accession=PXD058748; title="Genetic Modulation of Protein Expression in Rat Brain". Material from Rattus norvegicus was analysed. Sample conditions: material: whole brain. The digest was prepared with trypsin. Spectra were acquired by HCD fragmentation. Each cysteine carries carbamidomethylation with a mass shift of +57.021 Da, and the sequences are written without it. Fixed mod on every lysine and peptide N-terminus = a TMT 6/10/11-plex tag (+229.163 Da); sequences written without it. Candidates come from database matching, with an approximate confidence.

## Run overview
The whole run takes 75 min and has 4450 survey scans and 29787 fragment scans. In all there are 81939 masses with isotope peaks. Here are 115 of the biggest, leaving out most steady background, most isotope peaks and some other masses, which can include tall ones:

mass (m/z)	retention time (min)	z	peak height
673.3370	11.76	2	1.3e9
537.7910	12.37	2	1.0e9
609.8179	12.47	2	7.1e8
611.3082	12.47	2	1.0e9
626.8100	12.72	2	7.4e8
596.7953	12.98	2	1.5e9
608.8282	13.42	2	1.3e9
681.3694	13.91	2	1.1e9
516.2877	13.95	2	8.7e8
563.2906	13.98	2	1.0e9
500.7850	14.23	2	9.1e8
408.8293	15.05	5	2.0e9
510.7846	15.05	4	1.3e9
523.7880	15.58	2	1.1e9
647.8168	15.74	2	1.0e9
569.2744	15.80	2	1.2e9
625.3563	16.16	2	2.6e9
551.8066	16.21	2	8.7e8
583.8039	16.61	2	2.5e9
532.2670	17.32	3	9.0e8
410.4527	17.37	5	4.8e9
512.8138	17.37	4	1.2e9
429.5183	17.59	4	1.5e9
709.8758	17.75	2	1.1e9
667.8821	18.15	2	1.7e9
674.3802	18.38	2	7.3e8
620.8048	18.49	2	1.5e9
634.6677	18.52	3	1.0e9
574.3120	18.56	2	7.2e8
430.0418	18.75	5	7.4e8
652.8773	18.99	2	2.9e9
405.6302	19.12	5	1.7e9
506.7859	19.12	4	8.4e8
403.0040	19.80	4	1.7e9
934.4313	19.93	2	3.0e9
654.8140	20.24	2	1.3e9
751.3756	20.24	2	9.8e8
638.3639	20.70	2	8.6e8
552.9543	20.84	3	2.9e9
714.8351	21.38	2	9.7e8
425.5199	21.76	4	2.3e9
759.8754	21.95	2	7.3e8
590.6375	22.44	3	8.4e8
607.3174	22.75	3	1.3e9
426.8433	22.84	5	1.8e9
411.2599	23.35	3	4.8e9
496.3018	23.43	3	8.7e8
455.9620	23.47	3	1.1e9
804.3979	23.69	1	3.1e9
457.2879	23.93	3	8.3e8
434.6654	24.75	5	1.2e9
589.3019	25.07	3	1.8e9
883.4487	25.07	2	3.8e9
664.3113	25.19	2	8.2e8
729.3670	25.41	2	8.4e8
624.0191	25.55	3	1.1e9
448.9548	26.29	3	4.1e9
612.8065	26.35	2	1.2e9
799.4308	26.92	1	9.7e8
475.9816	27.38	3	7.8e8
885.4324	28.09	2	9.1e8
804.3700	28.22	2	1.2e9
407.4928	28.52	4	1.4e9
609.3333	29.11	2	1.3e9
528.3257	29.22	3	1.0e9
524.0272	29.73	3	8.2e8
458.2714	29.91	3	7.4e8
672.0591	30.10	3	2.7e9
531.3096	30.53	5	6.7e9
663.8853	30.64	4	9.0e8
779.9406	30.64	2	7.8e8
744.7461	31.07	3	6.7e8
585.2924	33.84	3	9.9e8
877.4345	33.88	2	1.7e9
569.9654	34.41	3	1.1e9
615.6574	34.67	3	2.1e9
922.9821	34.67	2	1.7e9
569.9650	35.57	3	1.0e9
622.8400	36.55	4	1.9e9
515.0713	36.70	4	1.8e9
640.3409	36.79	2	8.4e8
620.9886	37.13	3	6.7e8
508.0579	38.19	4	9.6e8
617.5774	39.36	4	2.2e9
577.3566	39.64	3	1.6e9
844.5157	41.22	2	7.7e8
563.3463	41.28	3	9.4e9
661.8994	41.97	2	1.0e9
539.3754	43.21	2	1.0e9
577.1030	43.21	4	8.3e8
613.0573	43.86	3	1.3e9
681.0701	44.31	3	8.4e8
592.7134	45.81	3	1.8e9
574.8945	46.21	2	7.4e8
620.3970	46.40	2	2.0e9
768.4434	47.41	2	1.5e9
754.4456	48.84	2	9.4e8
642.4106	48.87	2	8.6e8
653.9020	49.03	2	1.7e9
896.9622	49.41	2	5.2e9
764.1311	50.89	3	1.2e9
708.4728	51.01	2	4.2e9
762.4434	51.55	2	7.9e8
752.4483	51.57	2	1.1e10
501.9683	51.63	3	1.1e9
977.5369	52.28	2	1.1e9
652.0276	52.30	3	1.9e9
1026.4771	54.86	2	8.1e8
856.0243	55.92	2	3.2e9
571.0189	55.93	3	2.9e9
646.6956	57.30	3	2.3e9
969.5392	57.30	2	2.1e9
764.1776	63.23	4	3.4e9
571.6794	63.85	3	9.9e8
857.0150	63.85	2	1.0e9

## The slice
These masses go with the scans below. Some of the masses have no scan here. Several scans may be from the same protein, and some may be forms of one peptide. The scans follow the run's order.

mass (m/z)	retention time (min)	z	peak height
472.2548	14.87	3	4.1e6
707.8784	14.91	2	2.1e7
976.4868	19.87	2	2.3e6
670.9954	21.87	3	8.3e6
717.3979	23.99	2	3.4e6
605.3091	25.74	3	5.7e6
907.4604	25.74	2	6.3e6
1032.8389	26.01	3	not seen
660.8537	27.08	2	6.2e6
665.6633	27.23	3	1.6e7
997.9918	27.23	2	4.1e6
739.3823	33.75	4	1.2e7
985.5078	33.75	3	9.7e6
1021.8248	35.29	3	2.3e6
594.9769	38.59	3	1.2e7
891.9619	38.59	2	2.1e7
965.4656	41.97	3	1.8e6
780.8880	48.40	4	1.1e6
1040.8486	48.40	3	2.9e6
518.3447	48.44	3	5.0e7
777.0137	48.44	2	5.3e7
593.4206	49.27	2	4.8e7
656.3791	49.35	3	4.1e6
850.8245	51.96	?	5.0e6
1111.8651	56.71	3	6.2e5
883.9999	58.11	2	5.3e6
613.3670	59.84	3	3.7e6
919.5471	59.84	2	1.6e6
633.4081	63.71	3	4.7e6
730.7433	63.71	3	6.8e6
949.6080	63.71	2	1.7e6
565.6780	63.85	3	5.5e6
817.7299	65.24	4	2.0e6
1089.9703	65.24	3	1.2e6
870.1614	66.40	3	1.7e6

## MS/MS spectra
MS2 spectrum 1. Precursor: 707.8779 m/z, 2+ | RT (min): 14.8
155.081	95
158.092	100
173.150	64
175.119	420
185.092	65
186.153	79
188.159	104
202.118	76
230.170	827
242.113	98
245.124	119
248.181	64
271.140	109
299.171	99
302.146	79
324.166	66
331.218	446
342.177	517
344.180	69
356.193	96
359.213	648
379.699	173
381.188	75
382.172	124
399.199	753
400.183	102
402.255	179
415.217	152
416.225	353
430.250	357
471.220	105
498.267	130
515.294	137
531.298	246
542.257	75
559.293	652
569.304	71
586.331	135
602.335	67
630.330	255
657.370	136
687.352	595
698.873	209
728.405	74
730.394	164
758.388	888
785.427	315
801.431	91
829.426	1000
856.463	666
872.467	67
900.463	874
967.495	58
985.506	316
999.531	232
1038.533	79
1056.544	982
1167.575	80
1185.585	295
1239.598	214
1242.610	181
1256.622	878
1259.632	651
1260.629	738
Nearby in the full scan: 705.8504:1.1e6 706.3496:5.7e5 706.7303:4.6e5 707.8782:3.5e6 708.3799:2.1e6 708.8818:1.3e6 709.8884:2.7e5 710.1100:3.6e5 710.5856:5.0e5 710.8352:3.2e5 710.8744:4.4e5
Peak annotations: y(1) at 175.119, y(4) at 416.225, y(5) at 515.294, y(6) at 586.331, y(7) at 657.370, y(8) at 728.405, y(9) at 785.427, y(10) at 856.463, y(11) at 985.506, b(1) at 359.213, b(2) at 430.250, b(3) at 559.293, b(4) at 630.330, b(5) at 687.352, b(6) at 758.388, b(7) at 829.426, b(8) at 900.463, b(9) at 999.531, b(10) at 1056.544, y(1)-NH3 at 158.092, y(2)-NH3 at 245.124, y(3)-NH3 at 342.177, y(4)-NH3 at 399.199, y(5)-NH3 at 498.267, y(6)-NH3 at 569.304, y(8)-NH3²⁺ at 356.193, y(11)-H2O at 967.495, b(10)-H2O at 1038.533, a(1) at 331.218, a(2) at 402.255, a(3) at 531.298, a(4) at 602.335, a(6) at 730.394, a(7) at 801.431, a(8) at 872.467, parent-H2O²⁺ at 698.873, int GP at 155.081, int PS at 185.092, int GPS at 242.113, int AGAA at 271.140, int AAVG at 299.171, cleaved tag at 230.170
Proposed peptide: EAEAGAAAVGPSR [almost certain]

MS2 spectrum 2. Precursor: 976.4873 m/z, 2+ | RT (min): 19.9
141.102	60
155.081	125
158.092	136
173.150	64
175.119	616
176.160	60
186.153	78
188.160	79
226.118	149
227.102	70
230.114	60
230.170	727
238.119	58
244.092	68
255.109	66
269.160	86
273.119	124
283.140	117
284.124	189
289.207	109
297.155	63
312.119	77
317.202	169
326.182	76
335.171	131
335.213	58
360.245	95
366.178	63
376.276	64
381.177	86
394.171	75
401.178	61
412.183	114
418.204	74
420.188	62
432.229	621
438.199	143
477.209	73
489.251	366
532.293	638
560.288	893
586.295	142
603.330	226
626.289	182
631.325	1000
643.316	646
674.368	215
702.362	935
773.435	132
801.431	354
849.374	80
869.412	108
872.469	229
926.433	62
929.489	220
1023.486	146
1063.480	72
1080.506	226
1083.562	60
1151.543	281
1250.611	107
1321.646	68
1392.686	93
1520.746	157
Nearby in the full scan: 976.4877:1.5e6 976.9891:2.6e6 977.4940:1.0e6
Peak annotations: y(1) at 175.119, y(4) at 418.204, y(6) at 586.295, y(7) at 643.316, y(9) at 869.412, y(10) at 926.433, y(11) at 1023.486, y(12) at 1080.506, y(13) at 1151.543, y(14) at 1250.611, y(15) at 1321.646, y(16) at 1392.686, y(18) at 1520.746, b(1) at 317.202, b(2) at 432.229, b(3) at 489.251, b(4) at 560.288, b(5) at 631.325, b(6) at 702.362, b(7) at 801.431, b(8) at 872.469, b(9) at 929.489, b(11) at 1083.562, y(1)-NH3 at 158.092, y(2)-NH3 at 273.119, y(4)-NH3 at 401.178, y(7)-NH3 at 626.289, y(12)-NH3 at 1063.480, a(1) at 289.207, a(4) at 532.293, a(5) at 603.330, a(6) at 674.368, a(7) at 773.435, int GP at 155.081, int AGP at 226.118, int PE at 227.102, int DGA at 244.092, int AGPG at 283.140, int GPE at 284.124, int PAGA at 297.155, int PGPE at 381.177, int PAGAD at 412.183, int PGPEG at 438.199, cleaved tag at 230.170
Proposed peptide: SDGAAAVAGPGPEGPAGADR [almost certain]

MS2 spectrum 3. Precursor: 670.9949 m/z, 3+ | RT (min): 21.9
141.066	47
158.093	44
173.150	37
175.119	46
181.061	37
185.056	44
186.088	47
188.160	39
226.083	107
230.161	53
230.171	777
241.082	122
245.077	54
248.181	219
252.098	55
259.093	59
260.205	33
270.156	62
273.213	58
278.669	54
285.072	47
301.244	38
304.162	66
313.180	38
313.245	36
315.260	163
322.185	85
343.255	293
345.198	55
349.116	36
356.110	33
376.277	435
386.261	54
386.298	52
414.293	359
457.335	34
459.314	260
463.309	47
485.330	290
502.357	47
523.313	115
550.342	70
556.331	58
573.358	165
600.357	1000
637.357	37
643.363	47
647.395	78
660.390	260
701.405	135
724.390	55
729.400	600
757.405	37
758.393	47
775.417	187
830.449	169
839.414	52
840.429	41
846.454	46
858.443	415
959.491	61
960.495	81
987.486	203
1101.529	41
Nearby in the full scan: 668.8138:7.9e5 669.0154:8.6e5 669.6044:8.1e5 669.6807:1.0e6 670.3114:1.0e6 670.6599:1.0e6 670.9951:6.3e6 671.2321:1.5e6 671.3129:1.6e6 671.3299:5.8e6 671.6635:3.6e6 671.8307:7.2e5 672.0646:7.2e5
Peak annotations: y(1) at 376.277, y(2) at 523.313, y(3) at 637.357, y(4) at 724.390, y(5) at 839.414, b(1) at 343.255, b(2) at 414.293, b(3) at 485.330, b(4) at 600.357, b(5) at 729.400, b(6) at 858.443, b(7) at 987.486, b(8) at 1101.529, y(2)-CH4SO at 459.314, y(3)-CH4SO at 573.358, y(4)-CH4SO at 660.390, y(5)-CH4SO at 775.417, y(6)-CH4SO at 846.454, y(7)-CH4SO at 960.495, b(6)-H2O at 840.429, a(1) at 315.260, a(2) at 386.298, a(3) at 457.335, a(5) at 701.405, a(6) at 830.449, a(7) at 959.491, int NA-CO at 158.093, int NA at 186.088, int EE-H2O at 241.082, int DE at 245.077, int EE at 259.093, cleaved tag at 230.171
Proposed peptide: LAADEEENADSNM(ox)K [almost certain]

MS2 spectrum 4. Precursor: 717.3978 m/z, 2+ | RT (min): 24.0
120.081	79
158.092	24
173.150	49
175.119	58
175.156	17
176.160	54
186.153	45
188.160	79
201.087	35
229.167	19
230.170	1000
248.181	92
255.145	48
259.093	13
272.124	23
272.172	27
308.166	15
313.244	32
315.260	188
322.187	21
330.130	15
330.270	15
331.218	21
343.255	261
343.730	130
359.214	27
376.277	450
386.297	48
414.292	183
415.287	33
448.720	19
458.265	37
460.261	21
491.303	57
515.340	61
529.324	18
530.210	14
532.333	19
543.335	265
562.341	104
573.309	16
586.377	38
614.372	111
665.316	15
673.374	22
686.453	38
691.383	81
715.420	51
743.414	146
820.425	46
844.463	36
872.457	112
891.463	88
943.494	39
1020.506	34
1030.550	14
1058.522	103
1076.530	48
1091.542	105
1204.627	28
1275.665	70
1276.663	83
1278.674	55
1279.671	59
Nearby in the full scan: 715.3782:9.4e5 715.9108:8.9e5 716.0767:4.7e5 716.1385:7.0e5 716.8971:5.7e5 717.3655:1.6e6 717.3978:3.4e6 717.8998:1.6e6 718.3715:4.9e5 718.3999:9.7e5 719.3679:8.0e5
Peak annotations: y(1) at 376.277, y(2) at 491.303, y(3) at 562.341, y(4) at 691.383, y(5) at 820.425, y(6) at 891.463, y(7) at 1020.506, y(8) at 1091.542, b(1) at 343.255, b(2) at 414.292, b(3) at 543.335, b(4) at 614.372, b(5) at 743.414, b(6) at 872.457, b(7) at 943.494, b(8) at 1058.522, y(4)-H2O at 673.374, a(1) at 315.260, a(2) at 386.297, a(3) at 515.340, a(4) at 586.377, a(5) at 715.420, a(6) at 844.463, int AE at 201.087, int EE at 259.093, int AEA at 272.124, int EAE at 330.130, cleaved tag at 230.170
Proposed peptide: LAEAEEADK [almost certain]

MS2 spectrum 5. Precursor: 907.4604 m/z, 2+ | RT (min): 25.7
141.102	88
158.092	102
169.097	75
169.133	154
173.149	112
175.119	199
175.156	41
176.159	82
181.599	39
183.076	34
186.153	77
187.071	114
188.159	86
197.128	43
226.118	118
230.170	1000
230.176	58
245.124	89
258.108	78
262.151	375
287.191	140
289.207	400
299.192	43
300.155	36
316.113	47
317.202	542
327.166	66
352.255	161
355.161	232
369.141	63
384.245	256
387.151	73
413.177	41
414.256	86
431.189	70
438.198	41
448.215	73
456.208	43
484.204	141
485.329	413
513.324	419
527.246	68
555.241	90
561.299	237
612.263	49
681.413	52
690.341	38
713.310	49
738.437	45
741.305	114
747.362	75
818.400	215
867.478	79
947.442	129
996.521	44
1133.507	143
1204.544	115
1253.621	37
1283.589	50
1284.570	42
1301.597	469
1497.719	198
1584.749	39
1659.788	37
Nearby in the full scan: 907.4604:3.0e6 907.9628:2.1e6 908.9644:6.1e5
Peak annotations: y(1) at 175.119, y(2) at 262.151, y(4) at 448.215, y(5) at 561.299, y(6) at 690.341, y(7) at 747.362, y(8) at 818.400, y(9) at 947.442, y(11) at 1133.507, y(12) at 1204.544, y(13) at 1301.597, y(15) at 1497.719, b(1) at 317.202, b(2) at 414.256, b(3) at 513.324, b(5) at 681.413, b(6) at 738.437, b(7) at 867.478, b(8) at 996.521, b(11) at 1253.621, y(1)-NH3 at 158.092, y(2)-NH3 at 245.124, y(4)-NH3 at 431.189, y(13)-H2O at 1283.589, y(13)-NH3 at 1284.570, a(1) at 289.207, a(3) at 485.329, int PA-CO at 141.102, int PA at 169.097, int PV-CO at 169.133, int GE at 187.071, int PV at 197.128, int PAG at 226.118, int AGE at 258.108, int GEL at 300.155, int GEE at 316.113, int PAGE at 355.161, int AGEE at 387.151, int PAGEE at 484.204, int PAGEEA at 555.241, cleaved tag at 230.170
Proposed peptide: SPVPAGEEAGELGESR [almost certain]

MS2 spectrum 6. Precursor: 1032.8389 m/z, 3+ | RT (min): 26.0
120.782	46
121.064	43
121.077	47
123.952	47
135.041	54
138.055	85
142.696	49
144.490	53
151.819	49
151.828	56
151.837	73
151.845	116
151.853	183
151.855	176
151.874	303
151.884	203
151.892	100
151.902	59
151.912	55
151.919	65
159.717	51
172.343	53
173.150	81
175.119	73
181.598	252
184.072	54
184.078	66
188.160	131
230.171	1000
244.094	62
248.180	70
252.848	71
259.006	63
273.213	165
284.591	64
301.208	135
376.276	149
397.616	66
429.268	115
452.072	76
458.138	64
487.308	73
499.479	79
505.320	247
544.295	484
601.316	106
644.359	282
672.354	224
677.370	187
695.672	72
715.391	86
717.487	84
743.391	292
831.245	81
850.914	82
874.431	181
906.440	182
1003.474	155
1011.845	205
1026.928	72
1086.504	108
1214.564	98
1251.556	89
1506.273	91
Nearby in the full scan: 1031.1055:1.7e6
Peak annotations: y(1) at 376.276, y(2) at 505.320, y(4) at 677.370, y(7) at 906.440, y(10) at 1251.556, b(1) at 301.208, b(2) at 429.268, b(3) at 544.295, b(4) at 601.316, b(5) at 672.354, b(6) at 743.391, b(7) at 874.431, b(8) at 1003.474, y(2)-H2O at 487.308, b(10)-CH4SO at 1214.564, a(1) at 273.213, a(5) at 644.359, a(6) at 715.391, int DGA at 244.094, cleaved tag at 230.171
Proposed peptide: AQDGAAMEM(ox)QPLKSEEGGDGDEK [almost certain]

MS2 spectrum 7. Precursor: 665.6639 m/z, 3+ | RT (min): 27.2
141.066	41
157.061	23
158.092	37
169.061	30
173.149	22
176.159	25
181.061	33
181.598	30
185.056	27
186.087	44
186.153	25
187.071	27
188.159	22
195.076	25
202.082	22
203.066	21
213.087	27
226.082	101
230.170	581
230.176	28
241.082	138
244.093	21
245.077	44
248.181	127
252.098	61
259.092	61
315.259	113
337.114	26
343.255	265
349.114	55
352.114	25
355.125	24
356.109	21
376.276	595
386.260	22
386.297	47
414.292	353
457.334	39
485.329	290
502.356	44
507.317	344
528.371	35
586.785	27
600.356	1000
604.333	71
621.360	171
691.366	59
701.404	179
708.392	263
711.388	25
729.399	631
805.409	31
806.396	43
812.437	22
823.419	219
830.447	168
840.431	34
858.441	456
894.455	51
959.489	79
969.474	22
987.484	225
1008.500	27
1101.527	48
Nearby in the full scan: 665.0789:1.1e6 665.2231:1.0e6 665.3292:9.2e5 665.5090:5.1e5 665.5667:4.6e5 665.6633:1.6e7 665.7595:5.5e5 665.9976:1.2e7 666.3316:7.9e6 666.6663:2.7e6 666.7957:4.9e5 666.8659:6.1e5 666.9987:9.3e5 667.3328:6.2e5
Compared with scan 3, the neutral mass is about 15.99 Da lighter. Recurring here: that scan's b(2), b(3), b(4), b(5), b(6), b(7), b(8) and y(1). Moved by the same mass: scan 3's y(2) to 507.317, y(3) to 621.360, y(4) to 708.392, y(5) to 823.419.
Peak annotations: y(1) at 376.276, y(2) at 507.317, y(3) at 621.360, y(4) at 708.392, y(5) at 823.419, y(6) at 894.455, y(7) at 1008.500, b(1) at 343.255, b(2) at 414.292, b(3) at 485.329, b(4) at 600.356, b(5) at 729.399, b(6) at 858.441, b(7) at 987.484, b(8) at 1101.527, y(3)-NH3 at 604.333, y(4)-NH3 at 691.366, y(5)-H2O at 805.409, y(5)-NH3 at 806.396, b(5)-H2O at 711.388, b(6)-H2O at 840.431, b(7)-H2O at 969.474, a(1) at 315.259, a(2) at 386.297, a(3) at 457.334, a(5) at 701.404, a(6) at 830.447, a(7) at 959.489, int NA-CO at 158.092, int DS-H2O at 185.056, int NA at 186.087, int AD at 187.071, int SN at 202.082, int DS at 203.066, int EN-H2O at 226.082, int EE-H2O at 241.082, int EN at 244.093, int DE at 245.077, int EE at 259.092, cleaved tag at 230.170
Proposed peptide: LAADEEENADSNMK [almost certain]

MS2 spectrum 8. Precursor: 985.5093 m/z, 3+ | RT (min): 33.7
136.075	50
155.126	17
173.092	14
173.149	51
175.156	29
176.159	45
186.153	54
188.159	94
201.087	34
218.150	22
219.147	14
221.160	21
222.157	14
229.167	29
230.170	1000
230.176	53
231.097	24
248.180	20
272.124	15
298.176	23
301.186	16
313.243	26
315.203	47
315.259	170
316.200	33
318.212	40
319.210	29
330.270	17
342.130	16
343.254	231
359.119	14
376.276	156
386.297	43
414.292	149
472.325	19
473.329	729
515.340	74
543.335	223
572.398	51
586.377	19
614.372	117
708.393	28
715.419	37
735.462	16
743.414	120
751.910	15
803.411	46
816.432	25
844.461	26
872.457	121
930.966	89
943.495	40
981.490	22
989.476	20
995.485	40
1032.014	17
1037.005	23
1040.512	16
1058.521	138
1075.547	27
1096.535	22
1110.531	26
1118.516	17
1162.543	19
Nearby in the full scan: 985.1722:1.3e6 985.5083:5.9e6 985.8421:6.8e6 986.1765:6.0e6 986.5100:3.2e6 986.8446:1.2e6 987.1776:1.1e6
Compared with scan 4, the neutral mass is about 1520.73 Da heavier. The peaks in common include scan 4's b(2), b(3), b(4), b(5), b(6), b(7), b(8) and y(1).
Peak annotations: y(1) at 376.276, y(2) at 473.329, y(3) at 572.398, y(4) at 735.462, b(1) at 343.254, b(2) at 414.292, b(3) at 543.335, b(4) at 614.372, b(5) at 743.414, b(6) at 872.457, b(7) at 943.495, b(8) at 1058.521, b(9)²⁺ at 708.393, b(10)²⁺ at 751.910, b(11)²⁺ at 816.432, b(13)²⁺ at 930.966, b(14)²⁺ at 995.485, b(16)²⁺ at 1110.531, b(8)-H2O at 1040.512, b(15)-H2O²⁺ at 1037.005, a(1) at 315.259, a(2) at 386.297, a(3) at 515.340, a(4) at 586.377, a(5) at 715.419, a(6) at 844.461, int AE-CO at 173.092, int AE at 201.087, int ET at 231.097, int AEA at 272.124, int END at 359.119, imm Y at 136.075, cleaved tag at 230.170
Proposed peptide: LAEAEEADKSENDETEYVPK [almost certain]

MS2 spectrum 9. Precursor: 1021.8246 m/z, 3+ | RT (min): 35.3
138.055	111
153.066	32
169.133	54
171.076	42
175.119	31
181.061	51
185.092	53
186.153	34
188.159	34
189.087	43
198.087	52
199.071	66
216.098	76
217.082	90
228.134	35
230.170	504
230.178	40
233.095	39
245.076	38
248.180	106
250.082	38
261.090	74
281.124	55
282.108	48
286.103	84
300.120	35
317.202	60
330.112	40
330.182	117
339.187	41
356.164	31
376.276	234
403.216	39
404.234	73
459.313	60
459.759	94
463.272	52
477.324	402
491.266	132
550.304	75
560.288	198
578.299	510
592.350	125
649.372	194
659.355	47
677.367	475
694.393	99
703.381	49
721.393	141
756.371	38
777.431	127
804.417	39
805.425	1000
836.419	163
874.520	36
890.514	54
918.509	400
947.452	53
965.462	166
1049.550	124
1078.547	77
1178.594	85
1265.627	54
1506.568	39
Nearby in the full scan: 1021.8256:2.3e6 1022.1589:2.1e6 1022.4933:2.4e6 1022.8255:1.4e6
Peak annotations: y(1) at 376.276, y(2) at 477.324, y(3) at 592.350, y(4) at 721.393, y(5) at 836.419, y(6) at 965.462, y(7) at 1078.547, b(1) at 317.202, b(2) at 404.234, b(3) at 491.266, b(4) at 578.299, b(5) at 677.367, b(6) at 805.425, b(7) at 918.509, b(8) at 1049.550, b(9) at 1178.594, b(10) at 1265.627, y(2)-H2O at 459.313, y(4)-H2O at 703.381, y(6)-H2O at 947.452, b(4)-H2O at 560.288, b(5)-H2O at 659.355, a(3) at 463.272, a(4) at 550.304, a(5) at 649.372, a(6) at 777.431, a(7) at 890.514, int ST-H2O at 171.076, int ST at 189.087, int TN-H2O at 198.087, int ES-H2O at 199.071, int TN at 216.098, int ES at 217.082, int VQ at 228.134, int ME-CO at 233.095, int ED at 245.076, int ME at 261.090, cleaved tag at 230.170
Proposed peptide: SSSSVQLMESSESTNTTIEDEDTK [almost certain]

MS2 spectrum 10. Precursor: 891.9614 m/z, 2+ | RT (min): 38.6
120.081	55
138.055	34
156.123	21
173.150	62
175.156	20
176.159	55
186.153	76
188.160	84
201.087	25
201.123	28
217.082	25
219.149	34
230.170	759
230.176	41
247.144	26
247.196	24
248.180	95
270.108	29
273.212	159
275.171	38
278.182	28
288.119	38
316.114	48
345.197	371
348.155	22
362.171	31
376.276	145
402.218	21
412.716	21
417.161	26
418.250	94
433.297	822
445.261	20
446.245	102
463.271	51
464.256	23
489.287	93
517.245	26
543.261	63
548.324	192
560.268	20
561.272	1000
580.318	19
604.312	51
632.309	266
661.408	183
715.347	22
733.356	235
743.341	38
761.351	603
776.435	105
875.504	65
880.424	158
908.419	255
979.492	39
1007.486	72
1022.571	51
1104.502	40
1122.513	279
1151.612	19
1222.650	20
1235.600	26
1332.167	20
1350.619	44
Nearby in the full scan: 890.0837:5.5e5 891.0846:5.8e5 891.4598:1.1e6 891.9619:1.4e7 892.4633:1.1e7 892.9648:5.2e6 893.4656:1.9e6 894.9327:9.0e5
Peak annotations: y(1) at 376.276, y(2) at 433.297, y(3) at 548.324, y(4) at 661.408, y(5) at 776.435, y(6) at 875.504, y(7) at 1022.571, y(8) at 1151.612, y(9) at 1222.650, b(1) at 345.197, b(2) at 446.245, b(3) at 561.272, b(4) at 632.309, b(5) at 761.351, b(6) at 908.419, b(7) at 1007.486, b(8) at 1122.513, b(9) at 1235.600, b(10) at 1350.619, b(3)-H2O at 543.261, b(5)-H2O at 743.341, b(8)-H2O at 1104.502, a(2) at 418.250, a(4) at 604.312, a(5) at 733.356, a(6) at 880.424, a(7) at 979.492, int AE at 201.087, int TD at 217.082, int FV-CO at 219.149, int FV at 247.144, int TDA-H2O at 270.108, int TDA at 288.119, int DAE at 316.114, int AEF at 348.155, int FVD at 362.171, int TDAE at 417.161, imm F at 120.081, cleaved tag at 230.170
Proposed peptide: DTDAEFVDIDGK [almost certain]

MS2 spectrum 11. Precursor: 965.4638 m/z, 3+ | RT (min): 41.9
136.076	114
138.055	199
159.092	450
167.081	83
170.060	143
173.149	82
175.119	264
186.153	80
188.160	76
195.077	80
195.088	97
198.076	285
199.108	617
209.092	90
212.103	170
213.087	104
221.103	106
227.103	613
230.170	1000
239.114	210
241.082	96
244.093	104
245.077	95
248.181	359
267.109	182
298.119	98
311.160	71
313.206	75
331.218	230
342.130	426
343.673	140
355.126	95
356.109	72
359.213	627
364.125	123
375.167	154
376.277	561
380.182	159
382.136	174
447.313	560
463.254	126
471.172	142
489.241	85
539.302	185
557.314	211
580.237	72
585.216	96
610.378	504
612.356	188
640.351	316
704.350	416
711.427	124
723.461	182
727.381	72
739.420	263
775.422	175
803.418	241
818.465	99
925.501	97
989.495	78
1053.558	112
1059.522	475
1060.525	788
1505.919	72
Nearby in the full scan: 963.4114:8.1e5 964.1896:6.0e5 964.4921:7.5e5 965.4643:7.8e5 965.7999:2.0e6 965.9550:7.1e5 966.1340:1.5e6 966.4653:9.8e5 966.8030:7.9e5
Peak annotations: y(1) at 376.277, y(2) at 447.313, y(3) at 610.378, y(4) at 723.461, b(1) at 359.213, b(3) at 557.314, b(4) at 704.350, b(5) at 803.418, b(6) at 989.495, b(3)-H2O at 539.302, b(4)-CH4SO at 640.351, b(5)-CH4SO at 739.420, b(6)-CH4SO at 925.501, b(7)-CH4SO at 1053.558, a(1) at 331.218, a(5) at 775.422, int EDP at 342.130, int EDPE at 471.172, int PEDEN at 585.216, imm Y at 136.076, imm W at 159.092, cleaved tag at 230.170
Proposed peptide: EPTM(ox)VWQEDPEPEDENLYAK [highly likely]

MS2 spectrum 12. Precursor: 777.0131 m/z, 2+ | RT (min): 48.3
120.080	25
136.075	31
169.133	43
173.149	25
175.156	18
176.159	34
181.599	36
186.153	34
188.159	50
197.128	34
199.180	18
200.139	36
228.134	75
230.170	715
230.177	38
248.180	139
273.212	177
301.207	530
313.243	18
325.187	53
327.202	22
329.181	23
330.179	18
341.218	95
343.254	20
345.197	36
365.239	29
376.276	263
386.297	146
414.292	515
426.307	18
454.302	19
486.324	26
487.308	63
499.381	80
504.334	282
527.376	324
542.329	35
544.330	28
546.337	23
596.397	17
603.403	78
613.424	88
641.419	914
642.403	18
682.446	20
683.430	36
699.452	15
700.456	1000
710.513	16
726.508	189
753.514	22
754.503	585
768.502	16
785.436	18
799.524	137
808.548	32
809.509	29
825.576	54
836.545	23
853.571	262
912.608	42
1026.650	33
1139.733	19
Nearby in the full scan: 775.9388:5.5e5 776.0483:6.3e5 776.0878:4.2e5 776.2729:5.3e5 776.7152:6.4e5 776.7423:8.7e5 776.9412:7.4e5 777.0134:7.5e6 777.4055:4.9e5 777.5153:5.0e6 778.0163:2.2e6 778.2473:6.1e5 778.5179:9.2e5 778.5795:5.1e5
Peak annotations: y(1) at 376.276, y(2) at 504.334, y(3) at 603.403, y(4) at 700.456, y(5) at 799.524, y(6) at 912.608, y(7) at 1026.650, y(8) at 1139.733, b(1) at 301.207, b(2) at 414.292, b(3) at 527.376, b(4) at 641.419, b(5) at 754.503, b(6) at 853.571, y(2)-H2O at 486.324, y(2)-NH3 at 487.308, y(4)-H2O at 682.446, y(4)-NH3 at 683.430, b(6)-NH3 at 836.545, a(1) at 273.212, a(2) at 386.297, a(3) at 499.381, a(4) at 613.424, a(5) at 726.508, a(6) at 825.576, parent-NH3²⁺ at 768.502, int VP-CO at 169.133, int VP at 197.128, int LN-CO at 200.139, int LN at 228.134, int PVQ at 325.187, int NLV at 327.202, int LLN at 341.218, int LLNL at 454.302, cleaved tag at 230.170
Proposed peptide: ALLNLVPVQK [almost certain]

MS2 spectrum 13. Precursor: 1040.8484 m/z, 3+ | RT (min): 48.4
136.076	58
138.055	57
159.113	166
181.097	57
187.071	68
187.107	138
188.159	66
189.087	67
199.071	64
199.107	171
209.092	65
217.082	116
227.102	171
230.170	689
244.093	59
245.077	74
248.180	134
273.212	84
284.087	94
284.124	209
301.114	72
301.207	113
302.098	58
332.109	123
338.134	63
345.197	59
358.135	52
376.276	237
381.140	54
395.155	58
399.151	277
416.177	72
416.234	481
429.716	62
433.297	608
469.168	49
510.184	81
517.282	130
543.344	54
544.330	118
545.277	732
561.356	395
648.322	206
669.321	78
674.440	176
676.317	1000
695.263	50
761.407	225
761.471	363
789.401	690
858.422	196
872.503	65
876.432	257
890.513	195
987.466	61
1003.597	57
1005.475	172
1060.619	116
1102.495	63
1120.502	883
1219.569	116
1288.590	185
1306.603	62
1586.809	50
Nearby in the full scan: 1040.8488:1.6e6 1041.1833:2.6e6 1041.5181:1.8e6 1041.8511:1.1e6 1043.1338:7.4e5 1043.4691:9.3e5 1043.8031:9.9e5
Peak annotations: y(1) at 376.276, y(2) at 433.297, y(3) at 561.356, y(4) at 674.440, y(5) at 761.471, y(6) at 890.513, y(7) at 1003.597, y(8) at 1060.619, y(13) at 1586.809, b(1) at 301.207, b(2) at 416.234, b(3) at 545.277, b(4) at 676.317, b(5) at 789.401, b(6) at 876.432, b(7) at 1005.475, b(8) at 1120.502, b(9) at 1219.569, b(10) at 1306.603, y(3)-H2O at 543.344, y(3)-NH3 at 544.330, y(6)-H2O at 872.503, b(7)-H2O at 987.466, b(8)-H2O at 1102.495, b(10)-H2O at 1288.590, a(1) at 273.212, a(3) at 517.282, a(4) at 648.322, a(5) at 761.407, int VS-CO at 159.113, int EG at 187.071, int VS at 187.107, int SE-CO at 189.087, int SE-H2O at 199.071, int EP-CO at 199.107, int EP-H2O at 209.092, int SE at 217.082, int EP at 227.102, int DQ at 244.093, int DE at 245.077, int EGD-H2O at 284.087, int PEG at 284.124, int GDQ at 301.114, int EGD at 302.098, int SED at 332.109, int GDQG at 358.135, int PEGD at 399.151, cleaved tag at 230.170
Proposed peptide: ADEMLSEDVSVEPEGDQGLESLQGK [almost certain]

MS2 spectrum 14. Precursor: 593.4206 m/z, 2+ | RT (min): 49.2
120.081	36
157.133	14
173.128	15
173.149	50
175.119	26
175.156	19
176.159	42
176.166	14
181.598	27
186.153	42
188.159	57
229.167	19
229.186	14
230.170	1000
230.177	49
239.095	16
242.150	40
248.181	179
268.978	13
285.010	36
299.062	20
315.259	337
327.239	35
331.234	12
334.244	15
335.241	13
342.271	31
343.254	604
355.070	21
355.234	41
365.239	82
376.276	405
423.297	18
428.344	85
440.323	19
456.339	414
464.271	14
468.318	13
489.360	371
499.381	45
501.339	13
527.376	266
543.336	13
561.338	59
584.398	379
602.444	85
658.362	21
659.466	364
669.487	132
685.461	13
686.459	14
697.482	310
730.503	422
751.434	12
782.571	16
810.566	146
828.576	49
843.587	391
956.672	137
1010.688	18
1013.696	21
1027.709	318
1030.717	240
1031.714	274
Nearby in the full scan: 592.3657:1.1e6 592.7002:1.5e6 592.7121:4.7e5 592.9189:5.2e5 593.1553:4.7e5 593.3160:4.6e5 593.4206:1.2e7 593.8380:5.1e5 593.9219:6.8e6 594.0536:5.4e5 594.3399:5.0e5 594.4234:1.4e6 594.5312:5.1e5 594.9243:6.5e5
Peak annotations: y(1) at 376.276, y(2) at 489.360, y(3) at 602.444, y(4) at 659.466, y(5) at 730.503, y(6) at 843.587, b(1) at 343.254, b(2) at 456.339, b(3) at 527.376, b(4) at 584.398, b(5) at 697.482, b(6) at 810.566, a(1) at 315.259, a(2) at 428.344, a(3) at 499.381, a(5) at 669.487, a(6) at 782.571, int LAG at 242.150, int LAGI at 355.234, cleaved tag at 230.170
Proposed peptide: LLAGILK [more likely than not]; else LLAGLLK [less likely]

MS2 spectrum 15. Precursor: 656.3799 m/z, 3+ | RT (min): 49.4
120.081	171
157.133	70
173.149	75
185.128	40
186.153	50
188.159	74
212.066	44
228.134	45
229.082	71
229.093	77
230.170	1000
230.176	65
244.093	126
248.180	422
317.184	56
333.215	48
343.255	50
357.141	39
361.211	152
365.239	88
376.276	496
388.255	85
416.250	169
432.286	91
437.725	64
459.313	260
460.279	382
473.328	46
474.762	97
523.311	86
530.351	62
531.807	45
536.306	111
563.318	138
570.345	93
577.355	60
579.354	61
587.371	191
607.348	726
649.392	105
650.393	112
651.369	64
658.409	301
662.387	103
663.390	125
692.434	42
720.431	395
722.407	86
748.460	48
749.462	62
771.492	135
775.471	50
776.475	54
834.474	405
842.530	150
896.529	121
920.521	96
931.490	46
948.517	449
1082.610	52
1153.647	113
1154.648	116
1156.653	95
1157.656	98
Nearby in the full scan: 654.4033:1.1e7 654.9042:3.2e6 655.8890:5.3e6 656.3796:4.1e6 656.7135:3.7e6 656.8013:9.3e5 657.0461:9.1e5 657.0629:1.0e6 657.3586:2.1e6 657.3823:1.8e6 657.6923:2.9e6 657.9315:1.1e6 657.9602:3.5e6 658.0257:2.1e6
Peak annotations: y(1) at 376.276, y(2) at 523.311, y(3) at 651.369, y(4) at 722.407, b(1) at 361.211, b(2) at 460.279, b(3) at 607.348, b(4) at 720.431, b(5) at 834.474, b(6) at 948.517, y(2)-CH4SO at 459.313, y(3)-CH4SO at 587.371, y(4)-CH4SO at 658.409, y(5)-CH4SO at 771.492, y(6)-CH4SO at 842.530, b(6)-NH3 at 931.490, a(1) at 333.215, a(2) at 432.286, a(3) at 579.354, a(4) at 692.434, a(6) at 920.521, imm F at 120.081, cleaved tag at 230.170
Proposed peptide: MVFINNIALAQM(ox)K [almost certain]

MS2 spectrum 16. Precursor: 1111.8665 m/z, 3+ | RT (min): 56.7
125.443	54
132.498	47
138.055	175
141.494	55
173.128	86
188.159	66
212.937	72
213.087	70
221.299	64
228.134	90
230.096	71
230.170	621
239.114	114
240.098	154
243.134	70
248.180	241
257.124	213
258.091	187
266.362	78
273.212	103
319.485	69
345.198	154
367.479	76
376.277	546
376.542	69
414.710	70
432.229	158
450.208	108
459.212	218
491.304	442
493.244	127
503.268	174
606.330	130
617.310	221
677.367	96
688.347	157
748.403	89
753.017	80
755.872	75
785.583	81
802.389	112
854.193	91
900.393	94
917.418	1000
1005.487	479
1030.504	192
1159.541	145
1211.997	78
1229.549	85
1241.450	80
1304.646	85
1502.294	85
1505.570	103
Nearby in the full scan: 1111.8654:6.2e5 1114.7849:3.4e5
Peak annotations: y(1) at 376.277, y(2) at 491.304, y(3) at 606.330, y(4) at 677.367, y(5) at 748.403, y(7) at 1005.487, b(1) at 345.198, b(2) at 432.229, b(3) at 503.268, b(4) at 617.310, b(5) at 688.347, b(6) at 802.389, b(7) at 917.418, b(8) at 1030.504, b(9) at 1159.541, b(7)-NH3 at 900.393, int DP at 213.087, int VQ at 228.134, int PC-CO at 230.096, int IE at 243.134, int QQ at 257.124, int PC at 258.091, int DIET at 459.212, cleaved tag at 230.170
Proposed peptide: DSANANDIETVQQLLEDGADPCAADDK [almost certain]

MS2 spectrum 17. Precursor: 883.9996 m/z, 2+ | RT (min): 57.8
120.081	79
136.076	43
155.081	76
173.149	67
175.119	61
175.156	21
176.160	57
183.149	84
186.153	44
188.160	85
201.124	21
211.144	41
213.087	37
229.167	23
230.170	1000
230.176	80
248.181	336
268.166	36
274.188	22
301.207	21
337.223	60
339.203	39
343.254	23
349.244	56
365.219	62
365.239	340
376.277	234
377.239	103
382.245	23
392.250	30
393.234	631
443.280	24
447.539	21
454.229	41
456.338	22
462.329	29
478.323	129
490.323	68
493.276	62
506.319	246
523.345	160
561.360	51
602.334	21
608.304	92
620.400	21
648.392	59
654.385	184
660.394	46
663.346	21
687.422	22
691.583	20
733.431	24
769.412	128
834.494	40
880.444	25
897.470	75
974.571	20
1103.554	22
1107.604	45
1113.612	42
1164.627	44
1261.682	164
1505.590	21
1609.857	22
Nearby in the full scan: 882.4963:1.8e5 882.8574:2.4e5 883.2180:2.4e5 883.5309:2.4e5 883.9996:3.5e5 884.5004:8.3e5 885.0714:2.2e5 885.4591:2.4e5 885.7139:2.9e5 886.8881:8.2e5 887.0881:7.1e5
Peak annotations: y(1) at 376.277, y(2) at 523.345, y(3) at 654.385, y(4) at 769.412, y(5) at 897.470, y(7) at 1107.604, y(8) at 1164.627, y(9) at 1261.682, b(1) at 393.234, b(2) at 506.319, b(4) at 660.394, b(8) at 1113.612, y(5)-NH3 at 880.444, a(1) at 365.239, a(2) at 478.323, int PG at 155.081, int LP-CO at 183.149, int LP at 211.144, int LPG at 268.166, int PLQ at 339.203, int LPGP at 365.219, int PLQD at 454.229, int PGPLQ at 493.276, int PGPLQD at 608.304, imm F at 120.081, imm Y at 136.076, cleaved tag at 230.170
Proposed peptide: YLPGPLQDMFK [almost certain]

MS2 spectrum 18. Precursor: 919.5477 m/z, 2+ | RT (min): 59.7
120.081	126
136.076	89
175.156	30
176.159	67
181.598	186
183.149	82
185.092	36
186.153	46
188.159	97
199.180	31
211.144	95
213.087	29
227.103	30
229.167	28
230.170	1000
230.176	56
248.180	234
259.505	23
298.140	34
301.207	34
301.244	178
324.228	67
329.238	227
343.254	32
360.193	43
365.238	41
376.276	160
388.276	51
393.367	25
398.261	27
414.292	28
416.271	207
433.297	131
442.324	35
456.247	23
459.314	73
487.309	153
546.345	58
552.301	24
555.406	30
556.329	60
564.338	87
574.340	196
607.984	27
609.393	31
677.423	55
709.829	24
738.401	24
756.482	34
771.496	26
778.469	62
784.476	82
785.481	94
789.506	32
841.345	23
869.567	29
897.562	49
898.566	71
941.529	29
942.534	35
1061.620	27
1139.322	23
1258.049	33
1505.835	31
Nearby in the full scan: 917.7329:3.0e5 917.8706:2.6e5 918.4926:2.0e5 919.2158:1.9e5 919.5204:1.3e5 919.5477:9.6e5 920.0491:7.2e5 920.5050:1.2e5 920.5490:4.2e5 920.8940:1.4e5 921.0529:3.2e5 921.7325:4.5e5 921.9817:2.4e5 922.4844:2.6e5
Peak annotations: y(1) at 376.276, y(2) at 433.297, y(3) at 564.338, y(4) at 677.423, y(5) at 778.469, y(6) at 941.529, b(1) at 329.238, b(2) at 416.271, b(3) at 487.309, b(4) at 574.340, b(6) at 784.476, b(7) at 897.562, b(2)-H2O at 398.261, b(4)-H2O at 556.329, a(1) at 301.244, a(2) at 388.276, a(3) at 459.314, a(4) at 546.345, a(6) at 756.482, a(7) at 869.567, int PLL at 324.228, imm Y at 136.076, cleaved tag at 230.170
Proposed peptide: VSASPLLYTLMGK [almost certain]

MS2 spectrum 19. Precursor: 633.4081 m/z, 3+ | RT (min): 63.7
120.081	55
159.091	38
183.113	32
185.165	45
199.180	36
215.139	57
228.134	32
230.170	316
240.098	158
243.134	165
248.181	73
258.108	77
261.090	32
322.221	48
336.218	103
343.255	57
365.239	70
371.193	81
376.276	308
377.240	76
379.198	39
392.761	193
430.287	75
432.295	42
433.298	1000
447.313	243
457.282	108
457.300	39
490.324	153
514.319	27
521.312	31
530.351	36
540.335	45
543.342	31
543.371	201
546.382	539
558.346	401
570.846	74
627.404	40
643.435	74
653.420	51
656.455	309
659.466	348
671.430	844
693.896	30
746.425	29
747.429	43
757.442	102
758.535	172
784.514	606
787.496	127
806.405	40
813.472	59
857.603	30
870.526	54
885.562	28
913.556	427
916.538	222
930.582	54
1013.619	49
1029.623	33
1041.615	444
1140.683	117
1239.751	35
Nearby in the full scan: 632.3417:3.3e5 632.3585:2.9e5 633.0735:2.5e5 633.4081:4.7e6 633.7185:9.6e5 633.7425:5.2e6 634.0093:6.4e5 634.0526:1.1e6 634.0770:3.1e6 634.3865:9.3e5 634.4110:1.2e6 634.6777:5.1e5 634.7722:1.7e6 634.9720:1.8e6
Peak annotations: y(1) at 376.276, y(2) at 433.298, y(3) at 546.382, y(4) at 659.466, y(5) at 758.535, y(6) at 857.603, b(1) at 343.255, b(2) at 457.300, b(3) at 558.346, b(4) at 671.430, b(5) at 784.514, b(6) at 913.556, b(7) at 1041.615, b(8) at 1140.683, b(9) at 1239.751, b(3)-H2O at 540.335, b(4)-H2O at 653.420, a(3) at 530.351, a(4) at 643.435, a(6) at 885.562, a(7) at 1013.619, parent-H2O³⁺ at 627.404, int TI at 215.139, int QV at 228.134, int EQ-H2O at 240.098, int LE at 243.134, int EQ at 258.108, int LEQ at 371.193, cleaved tag at 230.170
Proposed peptide: INTILEQVVILGK [almost certain]

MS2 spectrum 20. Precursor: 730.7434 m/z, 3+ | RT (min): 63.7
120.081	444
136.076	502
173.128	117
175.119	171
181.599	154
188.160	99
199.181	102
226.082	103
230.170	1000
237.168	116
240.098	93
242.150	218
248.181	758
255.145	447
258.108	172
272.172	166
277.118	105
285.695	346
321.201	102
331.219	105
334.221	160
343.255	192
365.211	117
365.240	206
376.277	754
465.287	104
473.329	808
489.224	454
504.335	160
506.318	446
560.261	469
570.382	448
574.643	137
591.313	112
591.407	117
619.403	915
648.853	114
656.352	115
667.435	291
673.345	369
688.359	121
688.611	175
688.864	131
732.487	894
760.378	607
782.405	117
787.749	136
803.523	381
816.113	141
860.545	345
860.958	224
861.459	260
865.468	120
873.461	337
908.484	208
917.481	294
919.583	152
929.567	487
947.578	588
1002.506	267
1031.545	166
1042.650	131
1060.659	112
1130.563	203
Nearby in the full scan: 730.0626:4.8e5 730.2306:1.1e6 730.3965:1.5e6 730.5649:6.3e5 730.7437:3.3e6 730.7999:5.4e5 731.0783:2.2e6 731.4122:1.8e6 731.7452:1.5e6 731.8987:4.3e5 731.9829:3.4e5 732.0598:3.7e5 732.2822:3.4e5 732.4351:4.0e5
Peak annotations: y(1) at 175.119, y(2) at 272.172, y(4) at 489.224, y(5) at 560.261, y(6) at 673.345, y(7) at 760.378, y(8) at 873.461, y(9) at 1002.506, y(10) at 1130.563, b(1) at 343.255, b(2) at 506.318, b(3) at 619.403, b(4) at 732.487, b(5) at 803.523, b(6) at 860.545, b(7) at 947.578, b(8) at 1060.659, y(2)-NH3 at 255.145, b(7)-H2O at 929.567, b(8)-H2O at 1042.650, a(3) at 591.407, a(7) at 919.583, int QE-H2O at 240.098, int LQ at 242.150, int QE at 258.108, imm Y at 136.076, cleaved tag at 230.170
Proposed peptide: LYLLAGSLQELSLAGCPR [almost certain]

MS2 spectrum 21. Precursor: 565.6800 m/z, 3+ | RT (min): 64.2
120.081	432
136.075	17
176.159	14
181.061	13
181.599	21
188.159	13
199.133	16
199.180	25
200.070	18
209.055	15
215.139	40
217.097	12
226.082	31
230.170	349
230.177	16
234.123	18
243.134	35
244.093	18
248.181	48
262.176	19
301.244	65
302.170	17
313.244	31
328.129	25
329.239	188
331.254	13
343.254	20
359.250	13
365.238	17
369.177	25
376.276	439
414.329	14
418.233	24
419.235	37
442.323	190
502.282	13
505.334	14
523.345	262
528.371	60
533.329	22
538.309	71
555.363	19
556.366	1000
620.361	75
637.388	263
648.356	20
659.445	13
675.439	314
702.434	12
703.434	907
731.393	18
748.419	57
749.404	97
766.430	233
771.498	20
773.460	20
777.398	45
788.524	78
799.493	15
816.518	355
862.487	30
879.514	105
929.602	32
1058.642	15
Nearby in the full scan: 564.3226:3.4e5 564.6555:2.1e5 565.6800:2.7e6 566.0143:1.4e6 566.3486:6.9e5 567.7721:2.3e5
Peak annotations: y(1) at 376.276, y(2) at 523.345, y(2)²⁺ at 262.176, y(3) at 637.388, y(4) at 766.430, y(5) at 879.514, b(1) at 329.239, b(2) at 442.323, b(3) at 556.366, b(4) at 703.434, b(5) at 816.518, b(6) at 929.602, b(7) at 1058.642, y(1)-NH3 at 359.250, y(2)-H2O at 505.334, y(3)-NH3 at 620.361, y(4)-H2O at 748.419, y(4)-NH3 at 749.404, y(5)-NH3 at 862.487, b(5)-NH3 at 799.493, a(1) at 301.244, a(2) at 414.329, a(3) at 528.371, a(4) at 675.439, a(5) at 788.524, int IE-CO at 215.139, int EN-H2O at 226.082, int IE at 243.134, int EN at 244.093, imm F at 120.081, cleaved tag at 230.170
Proposed peptide: VLNFLIENFK [almost certain]

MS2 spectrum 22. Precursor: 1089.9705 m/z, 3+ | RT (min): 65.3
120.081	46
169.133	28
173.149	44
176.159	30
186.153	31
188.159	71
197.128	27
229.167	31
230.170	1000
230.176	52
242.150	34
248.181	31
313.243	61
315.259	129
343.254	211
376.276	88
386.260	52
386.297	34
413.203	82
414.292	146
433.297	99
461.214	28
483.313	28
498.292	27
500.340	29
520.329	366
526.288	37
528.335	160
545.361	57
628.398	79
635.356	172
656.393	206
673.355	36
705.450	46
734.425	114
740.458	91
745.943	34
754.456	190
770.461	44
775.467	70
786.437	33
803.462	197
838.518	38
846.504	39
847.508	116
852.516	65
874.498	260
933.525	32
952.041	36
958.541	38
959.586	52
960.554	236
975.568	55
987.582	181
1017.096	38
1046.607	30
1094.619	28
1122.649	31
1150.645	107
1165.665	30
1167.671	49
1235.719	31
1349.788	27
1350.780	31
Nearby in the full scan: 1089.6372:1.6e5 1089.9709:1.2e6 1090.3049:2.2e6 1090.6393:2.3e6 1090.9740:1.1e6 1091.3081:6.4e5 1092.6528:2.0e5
Peak annotations: y(1) at 376.276, y(2) at 433.297, y(3) at 520.329, y(4) at 635.356, y(5) at 734.425, y(6) at 847.508, y(7) at 975.568, y(9) at 1235.719, b(1) at 343.254, b(2) at 414.292, b(3) at 528.335, b(4) at 656.393, b(5) at 803.462, b(6) at 874.498, b(7) at 987.582, b(8) at 1150.645, b(9)²⁺ at 754.456, b(11)²⁺ at 852.516, b(13)²⁺ at 960.554, b(14)²⁺ at 1017.096, y(7)-NH3 at 958.541, b(5)-NH3 at 786.437, b(9)-NH3²⁺ at 745.943, b(13)-NH3²⁺ at 952.041, a(1) at 315.259, a(2) at 386.297, a(3) at 500.340, a(4) at 628.398, a(5) at 775.467, a(6) at 846.504, a(7) at 959.586, a(8) at 1122.649, int PV-CO at 169.133, int PV at 197.128, int LQ at 242.150, int PVTD at 413.203, int ANQF at 461.214, int PVTDL at 526.288, int PVTDLF at 673.355, int ALYK at 705.450, imm F at 120.081, cleaved tag at 230.170
Proposed peptide: LANQFALYKPVTDLFLQLVDSGK [almost certain]

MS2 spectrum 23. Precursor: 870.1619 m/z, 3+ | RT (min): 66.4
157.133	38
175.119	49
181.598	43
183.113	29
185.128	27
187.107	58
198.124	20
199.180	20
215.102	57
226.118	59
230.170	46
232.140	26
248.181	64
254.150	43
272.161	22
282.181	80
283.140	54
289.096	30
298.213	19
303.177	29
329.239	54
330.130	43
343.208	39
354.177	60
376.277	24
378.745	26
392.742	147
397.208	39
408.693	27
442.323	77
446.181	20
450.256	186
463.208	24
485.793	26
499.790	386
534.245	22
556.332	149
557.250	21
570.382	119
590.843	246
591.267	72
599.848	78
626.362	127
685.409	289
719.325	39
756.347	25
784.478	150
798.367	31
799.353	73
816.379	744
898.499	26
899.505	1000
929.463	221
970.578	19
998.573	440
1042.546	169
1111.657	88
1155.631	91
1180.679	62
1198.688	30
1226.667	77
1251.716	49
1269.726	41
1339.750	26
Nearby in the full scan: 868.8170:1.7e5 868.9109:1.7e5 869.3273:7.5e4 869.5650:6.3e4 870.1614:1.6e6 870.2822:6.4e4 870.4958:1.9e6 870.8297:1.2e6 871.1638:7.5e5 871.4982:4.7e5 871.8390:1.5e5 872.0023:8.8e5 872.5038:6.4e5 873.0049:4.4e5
Peak annotations: y(1) at 175.119, y(2) at 232.140, y(3) at 303.177, y(4) at 463.208, y(5) at 534.245, y(6) at 591.267, y(7) at 719.325, y(8) at 816.379, y(8)²⁺ at 408.693, y(9) at 929.463, y(10) at 1042.546, y(11) at 1155.631, y(12) at 1226.667, y(13) at 1339.750, b(1) at 329.239, b(2) at 442.323, b(3) at 570.382, b(4) at 685.409, b(5) at 784.478, b(6) at 899.505, b(7) at 998.573, b(8) at 1111.657, b(9) at 1198.688, b(10) at 1269.726, y(4)-NH3 at 446.181, y(8)-NH3 at 799.353, b(9)-H2O at 1180.679, b(10)-H2O at 1251.716, a(7) at 970.578, int AL-CO at 157.133, int AL at 185.128, int DV-CO at 187.107, int PQ-CO at 198.124, int DV at 215.102, int PQ at 226.118, int LSA-H2O at 254.150, int LSA at 272.161, int PQG at 283.140, int GAC at 289.096, int LAL at 298.213, int DVD at 330.130, int PQGA at 354.177, cleaved tag at 230.170
Proposed peptide: VLQDVDVLSALALLLPQGACAGR [almost certain]

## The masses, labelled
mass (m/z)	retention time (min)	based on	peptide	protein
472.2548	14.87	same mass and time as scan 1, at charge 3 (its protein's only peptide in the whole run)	EAEAGAAAVGPSR	Vps18 (rests on one peptide)
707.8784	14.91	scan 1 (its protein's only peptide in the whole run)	EAEAGAAAVGPSR	Vps18 (rests on one peptide)
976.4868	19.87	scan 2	SDGAAAVAGPGPEGPAGADR	Xkr7
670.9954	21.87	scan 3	LAADEEENADSNM(ox)K	Tfrc
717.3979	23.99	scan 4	LAEAEEADK	Tfrc
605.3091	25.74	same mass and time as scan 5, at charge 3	SPVPAGEEAGELGESR	Vps39
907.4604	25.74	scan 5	SPVPAGEEAGELGESR	Vps39
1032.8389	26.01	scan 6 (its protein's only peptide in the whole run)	AQDGAAMEM(ox)QPLKSEEGGDGDEK	Atp2b1 (rests on one peptide)
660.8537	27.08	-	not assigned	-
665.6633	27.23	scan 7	LAADEEENADSNMK	Tfrc
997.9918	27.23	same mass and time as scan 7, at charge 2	LAADEEENADSNMK	Tfrc
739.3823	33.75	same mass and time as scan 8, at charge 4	LAEAEEADKSENDETEYVPK	Tfrc
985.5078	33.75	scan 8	LAEAEEADKSENDETEYVPK	Tfrc
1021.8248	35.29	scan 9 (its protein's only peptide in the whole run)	SSSSVQLMESSESTNTTIEDEDTK	Camk2a (rests on one peptide)
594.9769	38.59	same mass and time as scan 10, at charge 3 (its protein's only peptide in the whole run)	DTDAEFVDIDGK	Lgi2 (rests on one peptide)
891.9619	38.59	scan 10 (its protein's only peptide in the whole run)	DTDAEFVDIDGK	Lgi2 (rests on one peptide)
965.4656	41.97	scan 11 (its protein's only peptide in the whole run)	EPTM(ox)VWQEDPEPEDENLYAK	Ndufb11 (rests on one peptide)
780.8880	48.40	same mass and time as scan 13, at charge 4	ADEMLSEDVSVEPEGDQGLESLQGK	Wnk1
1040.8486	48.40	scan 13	ADEMLSEDVSVEPEGDQGLESLQGK	Wnk1
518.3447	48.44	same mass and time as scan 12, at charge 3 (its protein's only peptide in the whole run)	ALLNLVPVQK	Slc4a1 (rests on one peptide)
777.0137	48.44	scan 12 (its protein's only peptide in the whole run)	ALLNLVPVQK	Slc4a1 (rests on one peptide)
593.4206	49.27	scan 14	LLAGILK (I or L uncertain)	Lrpprc (or a close relative)
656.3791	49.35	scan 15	MVFINNIALAQM(ox)K	Lrpprc
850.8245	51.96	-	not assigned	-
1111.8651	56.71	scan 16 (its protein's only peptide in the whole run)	DSANANDIETVQQLLEDGADPCAADDK	Ankrd54 (rests on one peptide)
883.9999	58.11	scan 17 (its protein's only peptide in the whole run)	YLPGPLQDMFK	Cplx1 (or a close relative) (rests on one peptide)
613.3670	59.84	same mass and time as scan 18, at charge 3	VSASPLLYTLMGK	Tfrc
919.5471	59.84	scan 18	VSASPLLYTLMGK	Tfrc
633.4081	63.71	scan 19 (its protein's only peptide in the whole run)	INTILEQVVILGK	Gria3 (rests on one peptide)
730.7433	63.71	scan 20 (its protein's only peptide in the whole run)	LYLLAGSLQELSLAGCPR	Dmac2 (rests on one peptide)
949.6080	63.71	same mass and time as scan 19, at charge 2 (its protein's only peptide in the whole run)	INTILEQVVILGK	Gria3 (rests on one peptide)
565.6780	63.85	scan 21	VLNFLIENFK	Vps39
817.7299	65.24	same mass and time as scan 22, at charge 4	LANQFALYKPVTDLFLQLVDSGK	Lrpprc
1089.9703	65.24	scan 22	LANQFALYKPVTDLFLQLVDSGK	Lrpprc
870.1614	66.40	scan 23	VLQDVDVLSALALLLPQGACAGR	Abca2

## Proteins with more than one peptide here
- Scans 3, 4, 7, 8 and 18: 4 peptides of Transferrin receptor protein 1 (Tfrc, Q99376). These scans cover residues 40-53, 101-120 and 497-509 of its 761 residues.
- Scans 5 and 21: 2 peptides of VPS39 subunit of HOPS complex (Vps39, A0A0G2KA50). These scans cover residues 586-595 and 644-659 of its 884 residues.
- Scans 14, 15 and 22: 3 peptides of Leucine-rich PPR motif-containing protein, mitochondrial (Lrpprc, Q5SGE0). These scans cover residues 994-1000, 1175-1187 and 1242-1264 of its 1392 residues. 1 of the peptides could also come from a close relative.